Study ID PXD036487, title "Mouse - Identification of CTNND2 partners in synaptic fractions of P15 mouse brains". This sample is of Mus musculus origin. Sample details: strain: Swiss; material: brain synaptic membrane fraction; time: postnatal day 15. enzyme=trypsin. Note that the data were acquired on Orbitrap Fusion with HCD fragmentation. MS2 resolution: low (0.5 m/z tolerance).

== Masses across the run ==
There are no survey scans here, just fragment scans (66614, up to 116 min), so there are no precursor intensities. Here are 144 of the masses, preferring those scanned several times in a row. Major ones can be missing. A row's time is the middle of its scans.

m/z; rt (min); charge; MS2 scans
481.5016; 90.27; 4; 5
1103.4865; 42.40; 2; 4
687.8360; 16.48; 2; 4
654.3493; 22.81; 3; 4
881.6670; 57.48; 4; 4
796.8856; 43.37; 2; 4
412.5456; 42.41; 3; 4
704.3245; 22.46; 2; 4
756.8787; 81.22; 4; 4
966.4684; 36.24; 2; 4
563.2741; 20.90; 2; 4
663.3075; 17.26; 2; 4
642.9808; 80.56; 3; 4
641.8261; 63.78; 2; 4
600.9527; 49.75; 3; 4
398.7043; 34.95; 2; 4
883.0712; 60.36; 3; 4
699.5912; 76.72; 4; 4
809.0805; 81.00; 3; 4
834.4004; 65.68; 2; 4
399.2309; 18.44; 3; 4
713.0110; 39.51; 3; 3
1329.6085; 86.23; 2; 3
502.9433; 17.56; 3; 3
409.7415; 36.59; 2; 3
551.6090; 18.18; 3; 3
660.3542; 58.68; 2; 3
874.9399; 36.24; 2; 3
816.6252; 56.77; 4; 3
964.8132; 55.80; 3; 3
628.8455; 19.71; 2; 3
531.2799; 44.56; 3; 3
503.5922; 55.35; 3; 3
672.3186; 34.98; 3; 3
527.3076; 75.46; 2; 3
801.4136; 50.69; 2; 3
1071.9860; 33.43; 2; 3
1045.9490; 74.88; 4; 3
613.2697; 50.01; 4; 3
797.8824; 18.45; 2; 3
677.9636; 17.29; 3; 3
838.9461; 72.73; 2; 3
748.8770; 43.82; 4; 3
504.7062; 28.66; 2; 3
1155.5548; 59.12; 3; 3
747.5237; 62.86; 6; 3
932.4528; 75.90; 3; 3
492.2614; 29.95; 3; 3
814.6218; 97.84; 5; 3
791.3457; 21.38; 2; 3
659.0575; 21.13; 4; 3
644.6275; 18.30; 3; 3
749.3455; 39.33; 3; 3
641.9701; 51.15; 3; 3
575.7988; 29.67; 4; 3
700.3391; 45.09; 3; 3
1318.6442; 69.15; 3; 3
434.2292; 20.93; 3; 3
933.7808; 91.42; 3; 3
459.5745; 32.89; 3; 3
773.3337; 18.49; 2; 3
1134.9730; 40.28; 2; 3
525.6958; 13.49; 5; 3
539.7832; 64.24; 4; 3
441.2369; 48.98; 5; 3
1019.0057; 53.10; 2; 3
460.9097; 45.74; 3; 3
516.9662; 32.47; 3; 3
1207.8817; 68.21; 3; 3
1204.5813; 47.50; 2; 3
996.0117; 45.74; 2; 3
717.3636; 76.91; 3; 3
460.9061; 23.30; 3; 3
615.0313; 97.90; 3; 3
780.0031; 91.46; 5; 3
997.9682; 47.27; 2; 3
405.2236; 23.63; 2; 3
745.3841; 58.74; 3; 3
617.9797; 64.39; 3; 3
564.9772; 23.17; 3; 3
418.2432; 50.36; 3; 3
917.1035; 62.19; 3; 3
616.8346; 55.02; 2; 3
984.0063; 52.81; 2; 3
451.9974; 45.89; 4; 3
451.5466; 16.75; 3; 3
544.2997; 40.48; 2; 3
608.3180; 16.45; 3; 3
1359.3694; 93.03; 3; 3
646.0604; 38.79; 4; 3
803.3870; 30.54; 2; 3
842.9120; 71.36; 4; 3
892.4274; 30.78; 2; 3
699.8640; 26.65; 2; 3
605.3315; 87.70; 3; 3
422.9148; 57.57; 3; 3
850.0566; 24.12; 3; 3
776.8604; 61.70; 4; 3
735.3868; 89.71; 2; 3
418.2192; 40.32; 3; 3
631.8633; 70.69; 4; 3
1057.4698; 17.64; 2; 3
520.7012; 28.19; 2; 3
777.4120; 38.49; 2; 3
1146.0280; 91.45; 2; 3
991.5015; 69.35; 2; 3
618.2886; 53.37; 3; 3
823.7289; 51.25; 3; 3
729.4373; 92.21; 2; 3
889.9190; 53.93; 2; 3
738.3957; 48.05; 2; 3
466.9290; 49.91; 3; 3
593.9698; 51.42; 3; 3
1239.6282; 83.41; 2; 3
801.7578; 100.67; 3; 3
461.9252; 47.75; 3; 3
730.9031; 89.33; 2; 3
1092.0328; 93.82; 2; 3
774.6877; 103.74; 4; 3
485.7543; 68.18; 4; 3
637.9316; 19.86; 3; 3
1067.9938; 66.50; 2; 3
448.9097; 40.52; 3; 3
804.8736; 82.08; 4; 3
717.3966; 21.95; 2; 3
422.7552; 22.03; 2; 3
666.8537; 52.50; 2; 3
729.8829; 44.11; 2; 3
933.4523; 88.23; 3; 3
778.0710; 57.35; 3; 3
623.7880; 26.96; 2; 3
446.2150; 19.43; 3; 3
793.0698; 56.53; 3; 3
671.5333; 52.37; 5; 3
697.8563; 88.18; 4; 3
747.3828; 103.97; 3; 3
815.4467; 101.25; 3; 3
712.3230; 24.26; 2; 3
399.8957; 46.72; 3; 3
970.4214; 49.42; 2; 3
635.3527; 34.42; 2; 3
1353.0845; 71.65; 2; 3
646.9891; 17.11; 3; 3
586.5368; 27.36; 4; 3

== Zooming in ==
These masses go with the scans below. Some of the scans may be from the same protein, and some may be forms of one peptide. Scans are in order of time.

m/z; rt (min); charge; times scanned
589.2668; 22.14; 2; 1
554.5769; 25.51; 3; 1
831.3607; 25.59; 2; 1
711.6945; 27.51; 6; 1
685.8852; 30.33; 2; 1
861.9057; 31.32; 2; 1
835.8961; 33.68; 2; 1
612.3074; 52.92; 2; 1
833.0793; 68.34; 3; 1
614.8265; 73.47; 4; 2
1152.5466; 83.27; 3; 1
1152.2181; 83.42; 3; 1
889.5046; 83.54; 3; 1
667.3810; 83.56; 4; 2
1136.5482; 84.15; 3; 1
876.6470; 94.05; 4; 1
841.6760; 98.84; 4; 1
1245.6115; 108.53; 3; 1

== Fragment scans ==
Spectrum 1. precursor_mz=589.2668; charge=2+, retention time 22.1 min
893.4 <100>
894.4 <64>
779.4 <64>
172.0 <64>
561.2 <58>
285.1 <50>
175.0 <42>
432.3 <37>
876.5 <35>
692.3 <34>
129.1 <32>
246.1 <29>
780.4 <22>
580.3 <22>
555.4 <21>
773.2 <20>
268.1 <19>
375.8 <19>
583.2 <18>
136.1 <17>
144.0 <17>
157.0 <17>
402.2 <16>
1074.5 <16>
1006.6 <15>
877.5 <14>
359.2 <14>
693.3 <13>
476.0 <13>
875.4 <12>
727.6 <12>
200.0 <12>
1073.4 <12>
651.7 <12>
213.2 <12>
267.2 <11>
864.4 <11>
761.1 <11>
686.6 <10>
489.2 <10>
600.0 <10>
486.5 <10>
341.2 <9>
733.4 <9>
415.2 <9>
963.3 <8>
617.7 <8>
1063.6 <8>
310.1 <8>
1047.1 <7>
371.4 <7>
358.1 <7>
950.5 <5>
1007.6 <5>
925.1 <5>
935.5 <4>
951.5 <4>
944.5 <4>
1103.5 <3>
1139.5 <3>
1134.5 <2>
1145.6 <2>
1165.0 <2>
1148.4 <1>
Peptide: NGLNSMEGEAR
ID confidence: 99%
Also possible: none close
Fragment annotation:
| m/z | ion |
|---|---|
| 144.0 | a2 |
| 157.0 | y1-H2O |
| 172.0 | b2 |
| 175.0 | y1 |
| 246.1 | y2 |
| 267.2 | b3-H2O |
| 268.1 | b3-NH3 |
| 285.1 | b3 |
| 358.1 | y3-NH3 |
| 415.2 | y4-NH3 |
| 432.3 | y4 |
| 561.2 | y5 |
| 580.3 | prec-H2O^2+ |
| 692.3 | y6 |
| 693.3 | y6 iso1 |
| 779.4 | y7 |
| 780.4 | y7 iso1 |
| 893.4 | y8 |
| 894.4 | y8 iso1 |
| 1006.6 | y9 |
| 1007.6 | y9 iso1 |
| 1063.6 | y10 |

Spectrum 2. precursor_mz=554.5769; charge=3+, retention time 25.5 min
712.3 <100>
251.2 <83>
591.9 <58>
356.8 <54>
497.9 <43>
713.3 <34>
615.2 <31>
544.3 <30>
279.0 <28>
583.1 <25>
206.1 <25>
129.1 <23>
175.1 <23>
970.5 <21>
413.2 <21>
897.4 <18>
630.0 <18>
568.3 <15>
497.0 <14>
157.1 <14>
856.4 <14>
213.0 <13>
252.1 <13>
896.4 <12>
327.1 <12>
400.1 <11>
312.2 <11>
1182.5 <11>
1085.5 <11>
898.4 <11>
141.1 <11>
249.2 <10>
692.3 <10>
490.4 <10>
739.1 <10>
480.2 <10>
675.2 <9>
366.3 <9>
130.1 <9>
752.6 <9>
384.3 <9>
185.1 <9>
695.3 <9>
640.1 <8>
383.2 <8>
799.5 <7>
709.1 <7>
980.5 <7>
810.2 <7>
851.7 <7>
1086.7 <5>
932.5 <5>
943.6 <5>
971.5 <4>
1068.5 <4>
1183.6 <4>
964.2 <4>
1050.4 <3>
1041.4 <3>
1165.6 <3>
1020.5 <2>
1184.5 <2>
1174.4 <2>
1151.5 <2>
Peptide: MFSNPDNGSPAMTHR
ID confidence: 99%
Also possible: none close
Fragment annotation:
| m/z | ion |
|---|---|
| 157.1 | y1-H2O |
| 175.1 | y1 |
| 251.2 | a2 |
| 279.0 | b2 |
| 312.2 | y2 |
| 356.8 | y6^2+ |
| 400.1 | y7^2+ |
| 413.2 | y3 |
| 480.2 | b4 |
| 544.3 | y4 |
| 591.9 | y11^2+ |
| 615.2 | y5 |
| 675.2 | b6-NH3 |
| 692.3 | b6 or y13^2+ |
| 695.3 | y6-NH3 |
| 712.3 | y6 |
| 713.3 | y6 iso1 |
| 799.5 | y7 |
| 856.4 | y8 |
| 932.5 | b9-H2O |
| 970.5 | y9 |
| 971.5 | y9 iso1 |
| 1068.5 | y10-NH3 |
| 1085.5 | y10 |
| 1086.7 | y10 iso1 |
| 1182.5 | y11 |
| 1183.6 | y11 iso1 |

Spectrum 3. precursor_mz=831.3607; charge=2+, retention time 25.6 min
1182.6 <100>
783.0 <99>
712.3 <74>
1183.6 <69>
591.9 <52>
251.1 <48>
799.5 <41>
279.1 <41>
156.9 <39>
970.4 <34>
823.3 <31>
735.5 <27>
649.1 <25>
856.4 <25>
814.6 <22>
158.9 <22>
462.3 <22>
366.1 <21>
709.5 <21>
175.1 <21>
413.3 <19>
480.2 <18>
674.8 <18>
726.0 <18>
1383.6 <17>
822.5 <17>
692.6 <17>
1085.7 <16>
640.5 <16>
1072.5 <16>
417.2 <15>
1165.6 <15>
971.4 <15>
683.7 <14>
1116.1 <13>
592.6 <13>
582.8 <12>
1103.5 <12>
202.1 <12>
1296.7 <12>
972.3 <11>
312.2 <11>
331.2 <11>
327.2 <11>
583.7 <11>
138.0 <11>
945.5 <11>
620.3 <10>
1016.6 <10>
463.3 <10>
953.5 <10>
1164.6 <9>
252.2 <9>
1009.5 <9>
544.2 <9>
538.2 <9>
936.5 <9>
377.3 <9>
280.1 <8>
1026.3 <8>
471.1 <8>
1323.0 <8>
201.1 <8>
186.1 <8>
Same neutral mass as scan 2, at another charge and at about the same time. Recurring here: that scan's y3, y4, y6, y7, y8, y9, y11 and y11^2+.
Peptide: MFSNPDNGSPAMTHR
ID confidence: 99%
Also possible: none close
Fragment annotation:
| m/z | ion |
|---|---|
| 175.1 | y1 |
| 251.1 | a2 |
| 279.1 | b2 |
| 312.2 | y2 |
| 366.1 | b3 |
| 413.3 | y3 |
| 480.2 | b4 |
| 544.2 | y4 |
| 591.9 | y11^2+ |
| 649.1 | y12^2+ |
| 692.6 | y13^2+ |
| 712.3 | y6 |
| 799.5 | y7 |
| 822.5 | prec-H2O^2+ |
| 856.4 | y8 |
| 953.5 | y9-NH3 |
| 970.4 | y9 |
| 971.4 | y9 iso1 |
| 1182.6 | y11 |
| 1183.6 | y11 iso1 |
| 1296.7 | y12 |
| 1383.6 | y13 |

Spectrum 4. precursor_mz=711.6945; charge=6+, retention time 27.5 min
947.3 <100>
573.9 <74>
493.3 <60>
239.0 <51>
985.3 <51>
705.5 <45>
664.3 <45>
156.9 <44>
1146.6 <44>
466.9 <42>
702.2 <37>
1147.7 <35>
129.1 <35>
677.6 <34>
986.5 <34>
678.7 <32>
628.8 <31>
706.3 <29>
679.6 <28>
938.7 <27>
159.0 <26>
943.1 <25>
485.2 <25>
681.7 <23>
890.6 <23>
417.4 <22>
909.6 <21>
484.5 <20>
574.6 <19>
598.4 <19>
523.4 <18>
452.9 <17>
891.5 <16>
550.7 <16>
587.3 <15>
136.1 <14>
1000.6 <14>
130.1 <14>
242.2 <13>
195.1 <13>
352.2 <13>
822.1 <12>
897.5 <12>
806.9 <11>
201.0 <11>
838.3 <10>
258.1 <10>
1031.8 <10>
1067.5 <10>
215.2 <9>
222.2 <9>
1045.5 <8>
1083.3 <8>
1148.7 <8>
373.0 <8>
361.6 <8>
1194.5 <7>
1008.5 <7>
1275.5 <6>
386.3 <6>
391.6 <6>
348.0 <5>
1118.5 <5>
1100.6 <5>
Peptide: none found

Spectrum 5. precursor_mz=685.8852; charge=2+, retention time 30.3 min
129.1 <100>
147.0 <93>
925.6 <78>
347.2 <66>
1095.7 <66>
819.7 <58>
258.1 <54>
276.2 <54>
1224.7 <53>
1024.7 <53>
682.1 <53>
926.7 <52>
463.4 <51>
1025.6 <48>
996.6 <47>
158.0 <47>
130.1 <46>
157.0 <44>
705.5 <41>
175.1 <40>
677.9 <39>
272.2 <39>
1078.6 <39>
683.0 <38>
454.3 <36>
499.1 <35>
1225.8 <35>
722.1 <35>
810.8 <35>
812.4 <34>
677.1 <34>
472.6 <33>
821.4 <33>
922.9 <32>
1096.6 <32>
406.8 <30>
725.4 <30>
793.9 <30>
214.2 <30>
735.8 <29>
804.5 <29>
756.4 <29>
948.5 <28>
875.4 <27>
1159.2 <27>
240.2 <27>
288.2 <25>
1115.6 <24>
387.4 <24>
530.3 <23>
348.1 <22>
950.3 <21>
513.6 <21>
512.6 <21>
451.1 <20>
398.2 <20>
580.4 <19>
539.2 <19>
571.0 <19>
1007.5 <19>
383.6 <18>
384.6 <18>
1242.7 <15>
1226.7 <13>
Peptide: VRAPTAESLVAEK
ID confidence: 99%
Also possible: none close
Fragment annotation:
| m/z | ion |
|---|---|
| 147.0 | y1 |
| 276.2 | y2 |
| 347.2 | y3 |
| 677.1 | prec-H2O^2+ |
| 725.4 | b7 |
| 812.4 | b8 |
| 925.6 | b9 |
| 926.7 | b9 iso1 |
| 1007.5 | b10-NH3 |
| 1024.7 | b10 |
| 1095.7 | b11 |
| 1096.6 | b11 iso1 |
| 1115.6 | y11 |
| 1224.7 | b12 |
| 1225.8 | b12 iso1 |

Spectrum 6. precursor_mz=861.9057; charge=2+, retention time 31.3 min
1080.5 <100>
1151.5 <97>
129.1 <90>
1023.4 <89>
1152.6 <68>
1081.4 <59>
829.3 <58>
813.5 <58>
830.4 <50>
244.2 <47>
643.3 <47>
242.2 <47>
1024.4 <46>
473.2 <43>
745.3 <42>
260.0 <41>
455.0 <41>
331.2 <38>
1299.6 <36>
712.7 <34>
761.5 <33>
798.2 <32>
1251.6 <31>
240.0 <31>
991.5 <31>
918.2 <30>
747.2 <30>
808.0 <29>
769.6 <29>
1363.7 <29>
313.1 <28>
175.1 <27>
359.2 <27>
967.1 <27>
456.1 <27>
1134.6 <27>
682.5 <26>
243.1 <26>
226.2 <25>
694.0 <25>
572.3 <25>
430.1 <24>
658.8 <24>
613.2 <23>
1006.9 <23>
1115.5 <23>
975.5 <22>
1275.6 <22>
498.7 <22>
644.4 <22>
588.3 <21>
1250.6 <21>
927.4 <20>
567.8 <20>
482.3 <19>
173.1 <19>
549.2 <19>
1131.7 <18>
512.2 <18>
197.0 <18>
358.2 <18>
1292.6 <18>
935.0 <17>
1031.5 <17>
Peptide: SDGAAAVAGPGPEGPAGADR
ID confidence: 90%
Also possible: none close
Fragment annotation:
| m/z | ion |
|---|---|
| 175.1 | y1 or a2 |
| 260.0 | b3 |
| 313.1 | b4-H2O |
| 331.2 | b4 |
| 473.2 | b6 |
| 512.2 | y11^2+ |
| 572.3 | b7 |
| 643.3 | y7 or b8 |
| 1023.4 | y11 |
| 1024.4 | y11 iso1 |
| 1080.5 | y12 |
| 1081.4 | y12 iso1 |
| 1151.5 | y13 |
| 1152.6 | y13 iso1 |
| 1250.6 | y14 |

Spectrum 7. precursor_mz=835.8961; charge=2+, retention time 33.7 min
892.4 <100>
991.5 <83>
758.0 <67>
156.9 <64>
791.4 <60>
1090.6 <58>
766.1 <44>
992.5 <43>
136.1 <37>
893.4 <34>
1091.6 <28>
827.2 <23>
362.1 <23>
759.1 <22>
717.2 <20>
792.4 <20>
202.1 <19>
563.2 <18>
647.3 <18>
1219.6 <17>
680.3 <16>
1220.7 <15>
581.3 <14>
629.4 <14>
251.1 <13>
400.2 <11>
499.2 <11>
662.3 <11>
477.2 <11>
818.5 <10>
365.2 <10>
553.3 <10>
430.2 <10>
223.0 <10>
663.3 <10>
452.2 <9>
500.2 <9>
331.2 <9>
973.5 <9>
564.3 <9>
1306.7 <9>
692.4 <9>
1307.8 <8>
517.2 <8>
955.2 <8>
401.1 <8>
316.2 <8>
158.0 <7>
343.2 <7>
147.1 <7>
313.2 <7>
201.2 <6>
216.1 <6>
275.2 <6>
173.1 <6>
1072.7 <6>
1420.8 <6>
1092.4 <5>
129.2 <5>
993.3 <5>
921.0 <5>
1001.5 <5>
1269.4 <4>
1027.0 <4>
Peptide: YSNSEVVTGSGLDSQK
ID confidence: 99%
Also possible: none close
Fragment annotation:
| m/z | ion |
|---|---|
| 129.2 | y1-H2O |
| 147.1 | y1 |
| 223.0 | a2 |
| 251.1 | b2 |
| 275.2 | y2 |
| 362.1 | y3 |
| 365.2 | b3 |
| 452.2 | b4 |
| 477.2 | y4 |
| 553.3 | a5 |
| 563.2 | b5-H2O |
| 564.3 | b5-H2O iso1 |
| 581.3 | b5 |
| 629.4 | y6-H2O |
| 647.3 | y6 |
| 662.3 | b6-H2O |
| 680.3 | b6 |
| 791.4 | y8 |
| 792.4 | y8 iso1 |
| 827.2 | prec-H2O^2+ |
| 892.4 | y9 |
| 893.4 | y9 iso1 |
| 973.5 | y10-H2O |
| 991.5 | y10 |
| 992.5 | y10 iso1 |
| 1072.7 | y11-H2O |
| 1090.6 | y11 |
| 1091.6 | y11 iso1 |
| 1219.6 | y12 |
| 1220.7 | y12 iso1 |
| 1306.7 | y13 |
| 1307.8 | y13 iso1 |
| 1420.8 | y14 |

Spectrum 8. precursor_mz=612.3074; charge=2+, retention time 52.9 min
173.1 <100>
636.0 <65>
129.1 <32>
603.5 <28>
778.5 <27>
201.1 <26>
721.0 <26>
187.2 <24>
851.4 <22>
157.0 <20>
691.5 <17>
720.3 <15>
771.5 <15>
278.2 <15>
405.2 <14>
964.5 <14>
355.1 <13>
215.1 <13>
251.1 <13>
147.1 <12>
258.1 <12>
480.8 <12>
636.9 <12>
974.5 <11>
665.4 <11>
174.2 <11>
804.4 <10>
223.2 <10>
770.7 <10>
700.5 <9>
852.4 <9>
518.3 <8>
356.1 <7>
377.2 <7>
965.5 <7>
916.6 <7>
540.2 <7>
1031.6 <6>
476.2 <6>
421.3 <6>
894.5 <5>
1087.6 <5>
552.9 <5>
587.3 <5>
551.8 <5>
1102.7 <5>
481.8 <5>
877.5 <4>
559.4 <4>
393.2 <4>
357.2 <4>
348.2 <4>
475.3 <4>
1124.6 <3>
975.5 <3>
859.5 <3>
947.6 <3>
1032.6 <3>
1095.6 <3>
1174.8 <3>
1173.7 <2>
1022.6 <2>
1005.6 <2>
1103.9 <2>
Peptide: QMIGEFLGNSK
ID confidence: 99%
Also possible: none close
Fragment annotation:
| m/z | ion |
|---|---|
| 129.1 | y1-H2O |
| 147.1 | y1 |
| 348.2 | y3 |
| 355.1 | b3-H2O |
| 405.2 | y4 |
| 518.3 | y5 |
| 603.5 | prec-H2O^2+ |
| 665.4 | y6 |
| 851.4 | y8 |
| 852.4 | y8 iso1 |
| 859.5 | b8-NH3 |
| 964.5 | y9 |
| 965.5 | y9 iso1 |
| 1095.6 | y10 |

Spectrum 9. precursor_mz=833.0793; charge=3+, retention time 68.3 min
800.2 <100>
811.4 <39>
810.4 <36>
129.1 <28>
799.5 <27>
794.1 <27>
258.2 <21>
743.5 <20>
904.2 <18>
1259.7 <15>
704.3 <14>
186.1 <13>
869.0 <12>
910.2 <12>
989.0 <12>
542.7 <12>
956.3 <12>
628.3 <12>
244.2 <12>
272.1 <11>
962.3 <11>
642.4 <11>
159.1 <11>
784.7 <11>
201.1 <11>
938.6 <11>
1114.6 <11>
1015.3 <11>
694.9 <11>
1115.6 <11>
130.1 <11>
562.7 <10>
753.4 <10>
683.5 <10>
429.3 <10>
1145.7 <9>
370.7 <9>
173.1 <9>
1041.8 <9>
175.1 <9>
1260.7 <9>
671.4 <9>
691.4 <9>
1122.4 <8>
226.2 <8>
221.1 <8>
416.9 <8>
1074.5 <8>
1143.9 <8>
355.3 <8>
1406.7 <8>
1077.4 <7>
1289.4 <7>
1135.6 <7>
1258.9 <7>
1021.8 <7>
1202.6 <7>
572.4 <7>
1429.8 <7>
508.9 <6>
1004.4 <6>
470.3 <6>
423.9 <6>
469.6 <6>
Peptide: KEAARIAAEFYGVSQGQGSWADR
ID confidence: 90%
Also possible: none close
Fragment annotation:
| m/z | ion |
|---|---|
| 159.1 | imm. W |
| 175.1 | y1 |
| 201.1 | b4^2+ |
| 258.2 | b2 |
| 272.1 | y2-H2O |
| 370.7 | b7^2+ |
| 469.6 | b13^3+ |
| 691.4 | y6 |
| 694.9 | b13-H2O^2+ |
| 704.3 | b13^2+ |
| 811.4 | b15^2+ or b8 |
| 904.2 | b17^2+ |
| 1004.4 | y9 |
| 1074.5 | y10-NH3 |
| 1406.7 | b13 |

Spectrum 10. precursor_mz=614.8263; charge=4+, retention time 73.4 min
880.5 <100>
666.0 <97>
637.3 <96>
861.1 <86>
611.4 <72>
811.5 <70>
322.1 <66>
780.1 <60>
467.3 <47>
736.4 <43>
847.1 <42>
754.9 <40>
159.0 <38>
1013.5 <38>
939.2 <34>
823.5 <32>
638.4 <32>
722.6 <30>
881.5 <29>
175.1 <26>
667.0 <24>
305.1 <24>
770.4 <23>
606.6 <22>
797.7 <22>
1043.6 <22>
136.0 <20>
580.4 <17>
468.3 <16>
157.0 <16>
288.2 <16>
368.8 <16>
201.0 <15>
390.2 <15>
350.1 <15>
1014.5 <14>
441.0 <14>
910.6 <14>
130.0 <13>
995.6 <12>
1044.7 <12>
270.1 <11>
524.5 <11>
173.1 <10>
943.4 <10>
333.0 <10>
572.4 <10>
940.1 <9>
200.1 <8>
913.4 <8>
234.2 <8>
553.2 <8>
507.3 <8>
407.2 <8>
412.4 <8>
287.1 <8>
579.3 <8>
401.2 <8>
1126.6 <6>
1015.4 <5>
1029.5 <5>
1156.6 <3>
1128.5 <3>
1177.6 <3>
Peptide: NLRGVDDGADIPRELVVGIYER
ID confidence: 99%
Also possible: none close
Fragment annotation:
| m/z | ion |
|---|---|
| 136.0 | imm. Y |
| 175.1 | y1 |
| 200.1 | a2 |
| 234.2 | y3^2+ |
| 287.1 | y2-NH3 |
| 368.8 | y6^2+ |
| 467.3 | y3 |
| 468.3 | y3 iso1 |
| 507.3 | b10^2+ |
| 580.4 | y4 |
| 637.3 | y5 |
| 638.4 | y5 iso1 |
| 666.0 | y11^2+ |
| 722.6 | y12^2+ |
| 736.4 | y6 |
| 754.9 | b14^2+ |
| 770.4 | b7 |
| 780.1 | y13^2+ |
| 811.5 | b15^2+ |
| 861.1 | b16^2+ |
| 910.6 | b17^2+ |
| 939.2 | b18^2+ |
| 995.6 | b19^2+ |
| 1013.5 | b10 |
| 1014.5 | b10 iso1 |
| 1126.6 | b11 |

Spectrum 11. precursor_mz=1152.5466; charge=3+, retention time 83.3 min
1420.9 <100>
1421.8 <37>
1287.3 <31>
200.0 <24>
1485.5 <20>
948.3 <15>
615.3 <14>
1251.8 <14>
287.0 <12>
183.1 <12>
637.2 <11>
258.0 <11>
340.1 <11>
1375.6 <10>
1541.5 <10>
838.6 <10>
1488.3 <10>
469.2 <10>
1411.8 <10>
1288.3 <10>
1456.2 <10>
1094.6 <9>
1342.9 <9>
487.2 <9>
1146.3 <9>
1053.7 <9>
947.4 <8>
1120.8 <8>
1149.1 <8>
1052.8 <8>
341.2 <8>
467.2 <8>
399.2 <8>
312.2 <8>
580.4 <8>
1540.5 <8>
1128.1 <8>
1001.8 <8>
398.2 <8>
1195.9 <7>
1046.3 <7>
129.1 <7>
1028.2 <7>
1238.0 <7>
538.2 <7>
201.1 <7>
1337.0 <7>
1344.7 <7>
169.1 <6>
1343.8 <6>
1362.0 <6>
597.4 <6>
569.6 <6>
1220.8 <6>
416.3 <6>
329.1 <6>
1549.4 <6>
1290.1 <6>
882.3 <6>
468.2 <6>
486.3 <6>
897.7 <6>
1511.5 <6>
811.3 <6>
Peptide: AQSAQEPAVAQ[Deamidated]AVVEEAVATEAEEEEEGAKQAGK
ID confidence: 50%
Also possible: AQSAQEPAVAQAVVEEAVATEAEEEEEGAKQAGK as its M+1 isotope [20%]
Either deamidation, or the instrument picked a heavier isotope.
Fragment annotation for the first candidate:
| m/z | ion |
|---|---|
| 183.1 | b2-NH3 |
| 200.0 | b2 |
| 258.0 | y3-NH3 |
| 287.0 | b3 |
| 340.1 | b4-H2O |
| 469.2 | b5-NH3 |
| 486.3 | b5 |
| 615.3 | b6 |
| 882.3 | b9 |
| 1052.8 | y20^2+ |
| 1287.3 | y25^2+ |
| 1337.0 | y26^2+ |
| 1375.6 | y13 |
| 1420.9 | y28^2+ |
| 1485.5 | y29^2+ |

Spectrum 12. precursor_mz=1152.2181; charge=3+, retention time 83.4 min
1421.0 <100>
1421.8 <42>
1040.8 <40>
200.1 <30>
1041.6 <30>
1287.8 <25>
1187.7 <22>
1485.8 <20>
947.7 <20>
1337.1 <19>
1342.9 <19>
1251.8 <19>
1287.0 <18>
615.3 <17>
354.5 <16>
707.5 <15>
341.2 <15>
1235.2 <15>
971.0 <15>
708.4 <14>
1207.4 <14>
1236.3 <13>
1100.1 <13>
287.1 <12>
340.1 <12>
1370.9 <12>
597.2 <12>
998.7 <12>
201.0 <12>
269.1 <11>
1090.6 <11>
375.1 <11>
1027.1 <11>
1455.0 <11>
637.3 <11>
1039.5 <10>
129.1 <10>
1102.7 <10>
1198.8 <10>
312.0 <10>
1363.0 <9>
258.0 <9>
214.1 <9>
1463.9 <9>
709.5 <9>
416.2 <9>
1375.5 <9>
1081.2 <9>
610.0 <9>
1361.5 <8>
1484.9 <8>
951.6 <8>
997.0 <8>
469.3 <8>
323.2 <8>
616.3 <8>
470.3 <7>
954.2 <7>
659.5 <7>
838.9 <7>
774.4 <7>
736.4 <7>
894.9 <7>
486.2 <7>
Peptide: AQSAQEPAVAQAVVEEAVATEAEEEEEGAKQAGK
ID confidence: 90%
Also possible: none close
Fragment annotation:
| m/z | ion |
|---|---|
| 129.1 | y1-H2O |
| 200.1 | b2 |
| 269.1 | b3-H2O |
| 287.1 | b3 |
| 340.1 | b4-H2O |
| 341.2 | b4-NH3 |
| 469.3 | b5-NH3 |
| 486.2 | b5 |
| 597.2 | b6-H2O |
| 615.3 | b6 |
| 616.3 | b6 iso1 |
| 659.5 | y7 |
| 838.9 | y16^2+ |
| 947.7 | y28^3+ |
| 1040.8 | b21^2+ |
| 1102.7 | y21^2+ |
| 1187.7 | y23^2+ |
| 1251.8 | y24^2+ or b13 |
| 1287.0 | y25^2+ |
| 1337.1 | y26^2+ |
| 1375.5 | y13 |
| 1421.0 | y28^2+ |

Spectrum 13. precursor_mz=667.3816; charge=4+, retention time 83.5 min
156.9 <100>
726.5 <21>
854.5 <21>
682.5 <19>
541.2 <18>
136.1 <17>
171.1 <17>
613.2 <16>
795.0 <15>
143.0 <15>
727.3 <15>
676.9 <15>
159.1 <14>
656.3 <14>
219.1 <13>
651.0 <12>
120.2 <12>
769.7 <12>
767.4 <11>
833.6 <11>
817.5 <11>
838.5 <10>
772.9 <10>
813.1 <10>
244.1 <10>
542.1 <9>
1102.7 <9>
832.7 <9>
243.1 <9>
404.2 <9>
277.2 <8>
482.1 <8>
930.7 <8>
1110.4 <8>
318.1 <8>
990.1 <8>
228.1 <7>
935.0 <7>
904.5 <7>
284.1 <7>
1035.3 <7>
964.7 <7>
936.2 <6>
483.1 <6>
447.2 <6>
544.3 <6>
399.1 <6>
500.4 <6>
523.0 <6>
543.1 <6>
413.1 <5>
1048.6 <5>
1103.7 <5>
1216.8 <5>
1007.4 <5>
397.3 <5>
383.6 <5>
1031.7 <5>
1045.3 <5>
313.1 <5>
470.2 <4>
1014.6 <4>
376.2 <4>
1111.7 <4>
Peptide: AVLYLKELTAIVQNQQSLIHTQR
ID confidence: 99%
Also possible: none close
Fragment annotation:
| m/z | ion |
|---|---|
| 136.1 | imm. Y |
| 156.9 | y1-H2O |
| 171.1 | b2 |
| 284.1 | b3 |
| 404.2 | y3 |
| 447.2 | b4 |
| 541.2 | y4 |
| 676.9 | y11^2+ |
| 726.5 | y12^2+ |
| 767.4 | y6 |
| 817.5 | b7 |
| 854.5 | y7 |
| 930.7 | b8 |
| 990.1 | y17^2+ |
| 1007.4 | b18^2+ |
| 1014.6 | b9-NH3 |
| 1031.7 | b9 |
| 1102.7 | b10 |
| 1103.7 | b10 iso1 |

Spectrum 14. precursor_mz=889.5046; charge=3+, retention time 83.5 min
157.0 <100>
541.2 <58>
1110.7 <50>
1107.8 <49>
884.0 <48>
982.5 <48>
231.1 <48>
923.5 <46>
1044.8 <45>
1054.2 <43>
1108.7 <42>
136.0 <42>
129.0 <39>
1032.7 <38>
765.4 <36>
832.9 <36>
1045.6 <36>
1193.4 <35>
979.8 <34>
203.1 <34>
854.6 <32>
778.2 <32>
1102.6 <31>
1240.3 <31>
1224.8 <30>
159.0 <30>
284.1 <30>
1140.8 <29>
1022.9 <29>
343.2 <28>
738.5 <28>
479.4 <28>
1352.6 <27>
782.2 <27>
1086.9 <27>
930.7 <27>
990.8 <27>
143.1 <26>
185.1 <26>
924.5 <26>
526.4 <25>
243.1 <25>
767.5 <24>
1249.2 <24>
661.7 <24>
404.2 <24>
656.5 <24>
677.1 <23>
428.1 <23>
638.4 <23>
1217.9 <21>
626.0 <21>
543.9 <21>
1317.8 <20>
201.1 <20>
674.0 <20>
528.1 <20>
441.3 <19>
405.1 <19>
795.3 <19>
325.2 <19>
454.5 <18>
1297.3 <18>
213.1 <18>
The same neutral mass as scan 13, in a different charge state and at about the same time. Recurring here: scan 13's b3, b8, b10, y3, y4, y6, y7 and y11^2+.
Peptide: AVLYLKELTAIVQNQQSLIHTQR
ID confidence: 99%
Also possible: none close
Fragment annotation:
| m/z | ion |
|---|---|
| 136.0 | imm. Y |
| 143.1 | a2 |
| 284.1 | b3 |
| 404.2 | y3 |
| 428.1 | y7^2+ |
| 541.2 | y4 |
| 677.1 | y11^2+ |
| 767.5 | y6 |
| 795.3 | y20^3+ |
| 832.9 | y21^3+ |
| 854.6 | y7 |
| 930.7 | b8 |
| 982.5 | y8 |
| 1054.2 | y18^2+ |
| 1102.6 | b10 |
| 1110.7 | y9 or y19^2+ |
| 1224.8 | y10 |
| 1249.2 | y21^2+ |
| 1352.6 | y11 |

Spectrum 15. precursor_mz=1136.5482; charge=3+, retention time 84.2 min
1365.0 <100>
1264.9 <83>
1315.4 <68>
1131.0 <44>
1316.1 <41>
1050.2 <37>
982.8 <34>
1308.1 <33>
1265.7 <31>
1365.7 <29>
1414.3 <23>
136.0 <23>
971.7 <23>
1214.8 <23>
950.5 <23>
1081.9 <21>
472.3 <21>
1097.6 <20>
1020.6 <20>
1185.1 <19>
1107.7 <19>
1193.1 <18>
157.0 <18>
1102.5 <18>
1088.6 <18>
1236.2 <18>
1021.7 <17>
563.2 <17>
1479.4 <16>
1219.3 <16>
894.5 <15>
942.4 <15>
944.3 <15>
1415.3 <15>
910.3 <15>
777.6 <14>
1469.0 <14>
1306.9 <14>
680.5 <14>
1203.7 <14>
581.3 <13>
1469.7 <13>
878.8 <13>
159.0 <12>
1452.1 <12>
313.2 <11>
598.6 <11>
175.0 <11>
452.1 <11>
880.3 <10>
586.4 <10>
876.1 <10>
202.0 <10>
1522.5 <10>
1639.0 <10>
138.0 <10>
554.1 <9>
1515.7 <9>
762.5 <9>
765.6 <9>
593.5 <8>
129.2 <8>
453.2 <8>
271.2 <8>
Peptide: YSNSEVVTGSGLDSQKSDEEYRELFDLALR
ID confidence: 99%
Also possible: none close
Fragment annotation:
| m/z | ion |
|---|---|
| 175.0 | y1 |
| 271.2 | y2-NH3 |
| 452.1 | b4 |
| 472.3 | y4 |
| 563.2 | b5-H2O |
| 581.3 | b5 |
| 777.6 | y12^2+ |
| 878.8 | y14^2+ |
| 880.3 | b8 |
| 910.3 | y24^3+ |
| 942.4 | y15^2+ |
| 1050.2 | y17^2+ |
| 1107.7 | y18^2+ |
| 1131.0 | prec-H2O^3+ |
| 1193.1 | y20^2+ |
| 1236.2 | y21^2+ |
| 1264.9 | y22^2+ |
| 1315.4 | y23^2+ |
| 1365.0 | y24^2+ |
| 1414.3 | y25^2+ |
| 1469.0 | b26^2+ |
| 1522.5 | y27^2+ |

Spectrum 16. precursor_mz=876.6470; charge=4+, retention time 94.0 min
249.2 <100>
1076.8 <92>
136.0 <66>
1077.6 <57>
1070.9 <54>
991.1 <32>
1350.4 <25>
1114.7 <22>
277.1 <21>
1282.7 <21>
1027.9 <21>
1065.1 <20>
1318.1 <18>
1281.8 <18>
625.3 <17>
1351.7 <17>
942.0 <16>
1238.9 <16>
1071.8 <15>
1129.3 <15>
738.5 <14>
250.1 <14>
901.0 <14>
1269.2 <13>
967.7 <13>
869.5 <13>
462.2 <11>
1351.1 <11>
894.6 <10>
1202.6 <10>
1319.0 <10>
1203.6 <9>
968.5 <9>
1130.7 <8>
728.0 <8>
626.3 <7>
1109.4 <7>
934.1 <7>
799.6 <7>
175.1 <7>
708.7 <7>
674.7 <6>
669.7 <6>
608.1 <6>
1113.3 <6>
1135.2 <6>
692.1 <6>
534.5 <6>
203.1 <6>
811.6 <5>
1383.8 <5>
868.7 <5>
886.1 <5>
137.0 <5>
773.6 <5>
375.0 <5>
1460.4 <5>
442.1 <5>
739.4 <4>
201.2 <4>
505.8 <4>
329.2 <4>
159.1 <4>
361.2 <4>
Peptide: YIEQATVHSSMNEMLEEGHDYAVMLYTWR
ID confidence: 99%
Also possible: none close
Fragment annotation:
| m/z | ion |
|---|---|
| 136.0 | imm. Y |
| 159.1 | imm. W |
| 175.1 | y1 |
| 249.2 | a2 |
| 277.1 | b2 |
| 361.2 | y2 |
| 462.2 | y3 |
| 625.3 | y4 |
| 626.3 | y4 iso1 |
| 728.0 | y11^2+ |
| 738.5 | y5 |
| 739.4 | y5 iso1 |
| 811.6 | b14^2+ |
| 869.5 | y6 |
| 942.0 | y15^2+ |
| 991.1 | y25^3+ |
| 1076.8 | y27^3+ |
| 1129.3 | y18^2+ |
| 1202.6 | y9 |
| 1203.6 | y9 iso1 |
| 1281.8 | y21^2+ |
| 1318.1 | b23^2+ |
| 1350.4 | y22^2+ |
| 1383.8 | b24^2+ |

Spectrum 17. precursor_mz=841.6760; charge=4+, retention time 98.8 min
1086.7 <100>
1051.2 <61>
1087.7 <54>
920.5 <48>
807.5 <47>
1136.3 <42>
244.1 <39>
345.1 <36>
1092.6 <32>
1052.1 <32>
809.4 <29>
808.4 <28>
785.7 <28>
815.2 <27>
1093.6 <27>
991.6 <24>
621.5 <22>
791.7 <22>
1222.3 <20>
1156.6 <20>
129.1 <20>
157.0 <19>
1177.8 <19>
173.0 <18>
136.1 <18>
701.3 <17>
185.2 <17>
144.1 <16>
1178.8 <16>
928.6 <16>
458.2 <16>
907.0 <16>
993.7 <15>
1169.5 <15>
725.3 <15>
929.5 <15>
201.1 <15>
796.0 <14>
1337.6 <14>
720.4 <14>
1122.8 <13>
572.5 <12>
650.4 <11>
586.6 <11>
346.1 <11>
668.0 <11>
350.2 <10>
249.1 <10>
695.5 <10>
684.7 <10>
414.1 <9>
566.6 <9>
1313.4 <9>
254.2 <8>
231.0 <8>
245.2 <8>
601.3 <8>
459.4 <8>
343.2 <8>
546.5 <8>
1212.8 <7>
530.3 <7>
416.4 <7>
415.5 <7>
Peptide: MKDNDLLVTELYHDPSNDAVTALSVYLTPK as its M+1 isotope
ID confidence: 99%
Also possible: none close
Fragment annotation:
| m/z | ion |
|---|---|
| 129.1 | y1-H2O |
| 136.1 | imm. Y |
| 244.1 | y2 |
| 345.1 | y3 |
| 415.5 | b7^2+ |
| 458.2 | y4 |
| 621.5 | y5 |
| 701.3 | b18^3+ |
| 720.4 | y6 |
| 791.7 | b21^3+ |
| 807.5 | y7 |
| 808.4 | y7 iso1 |
| 815.2 | b22^3+ |
| 920.5 | y8 |
| 991.6 | y9 |
| 993.7 | b17^2+ |
| 1051.2 | b18^2+ |
| 1086.7 | b19^2+ |
| 1092.6 | y10 |
| 1093.6 | y10 iso1 |
| 1136.3 | b20^2+ |
| 1177.8 | b21-H2O^2+ |
| 1222.3 | b22^2+ |

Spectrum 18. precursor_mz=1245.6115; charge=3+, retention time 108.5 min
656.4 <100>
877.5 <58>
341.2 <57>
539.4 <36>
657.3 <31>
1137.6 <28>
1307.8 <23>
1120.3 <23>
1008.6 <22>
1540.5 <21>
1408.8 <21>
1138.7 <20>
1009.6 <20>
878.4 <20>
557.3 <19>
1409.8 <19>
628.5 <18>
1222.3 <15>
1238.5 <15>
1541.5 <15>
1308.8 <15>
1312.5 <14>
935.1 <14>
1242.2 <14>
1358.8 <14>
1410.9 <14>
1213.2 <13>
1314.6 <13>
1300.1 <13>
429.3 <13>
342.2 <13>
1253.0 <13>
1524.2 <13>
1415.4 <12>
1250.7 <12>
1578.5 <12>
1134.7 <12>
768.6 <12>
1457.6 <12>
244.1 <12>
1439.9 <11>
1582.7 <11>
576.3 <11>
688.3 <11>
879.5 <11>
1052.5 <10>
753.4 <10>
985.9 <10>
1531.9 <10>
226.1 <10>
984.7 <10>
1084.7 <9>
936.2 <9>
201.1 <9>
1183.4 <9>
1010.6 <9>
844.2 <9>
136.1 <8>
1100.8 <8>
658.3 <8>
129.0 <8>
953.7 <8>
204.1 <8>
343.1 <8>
Peptide: KAEEVVPPAMYQFSQYVCQQTGLEMPQLPTPPK
ID confidence: 99%
Also possible: none close
Fragment annotation:
| m/z | ion |
|---|---|
| 136.1 | imm. Y |
| 226.1 | y2-H2O |
| 244.1 | y2 |
| 341.2 | y3 |
| 539.4 | y5 |
| 557.3 | b5 |
| 656.4 | b6 |
| 657.3 | b6 iso1 |
| 753.4 | b7 |
| 877.5 | y8 |
| 878.4 | y8 iso1 |
| 935.1 | b16^2+ |
| 984.7 | b17^2+ |
| 1008.6 | y9 |
| 1052.5 | b10 |
| 1137.6 | y10 |
| 1138.7 | y10 iso1 |
| 1250.7 | y11 |
| 1300.1 | b23^2+ |
| 1307.8 | y12 |
| 1308.8 | y12 iso1 |
| 1408.8 | y13 |
| 1409.8 | y13 iso1 |
| 1540.5 | y27^2+ |

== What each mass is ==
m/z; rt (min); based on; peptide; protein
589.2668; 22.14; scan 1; NGLNSMEGEAR; Kctd3
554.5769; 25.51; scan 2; MFSNPDNGSPAMTHR; Slc4a4
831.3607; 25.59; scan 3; MFSNPDNGSPAMTHR; Slc4a4
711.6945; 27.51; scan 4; not assigned; -
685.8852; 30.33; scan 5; VRAPTAESLVAEK; Iqsec3
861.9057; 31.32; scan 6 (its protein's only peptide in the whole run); SDGAAAVAGPGPEGPAGADR; Xkr7 (rests on one peptide)
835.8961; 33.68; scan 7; YSNSEVVTGSGLDSQK; Cyfip2
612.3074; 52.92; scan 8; QMIGEFLGNSK; Iqsec3
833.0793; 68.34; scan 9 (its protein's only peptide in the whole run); KEAARIAAEFYGVSQGQGSWADR; Asb5 (rests on one peptide)
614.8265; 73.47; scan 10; NLRGVDDGADIPRELVVGIYER; Iqsec3
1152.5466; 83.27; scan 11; AQSAQEPAVAQ[Deamidated]AVVEEAVATEAEEEEEGAKQAGK (uncertain); Iqsec3, if the peptide is right
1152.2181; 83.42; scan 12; AQSAQEPAVAQAVVEEAVATEAEEEEEGAKQAGK; Iqsec3
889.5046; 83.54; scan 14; AVLYLKELTAIVQNQQSLIHTQR; Iqsec3
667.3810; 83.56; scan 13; AVLYLKELTAIVQNQQSLIHTQR; Iqsec3
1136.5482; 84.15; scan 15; YSNSEVVTGSGLDSQKSDEEYRELFDLALR; Cyfip2
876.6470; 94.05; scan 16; YIEQATVHSSMNEMLEEGHDYAVMLYTWR; Cyfip2
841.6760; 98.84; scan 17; MKDNDLLVTELYHDPSNDAVTALSVYLTPK as its M+1 isotope; Kctd3
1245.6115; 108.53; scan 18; KAEEVVPPAMYQFSQYVCQQTGLEMPQLPTPPK; Micos13

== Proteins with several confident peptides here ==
- Scans 1 and 17: 2 peptides of BTB/POZ domain-containing protein KCTD3 (Kctd3, Q8BFX3). These scans cover residues 151-161 and 350-379 of its 815 residues.
- Scans 5, 8, 10, 12, 13 and 14: 5 peptides of IQ motif and SEC7 domain-containing protein 3 (Iqsec3, Q3TES0). These scans cover residues 11-33, 353-365, 555-588, 703-713 and 816-837 of its 1195 residues. Scan 11 may belong here too.
- Scans 7, 15 and 16: 3 peptides of Cytoplasmic FMR1-interacting protein 2 (Cyfip2, Q5SQX6). These scans cover residues 59-87 and 366-395 of its 1253 residues.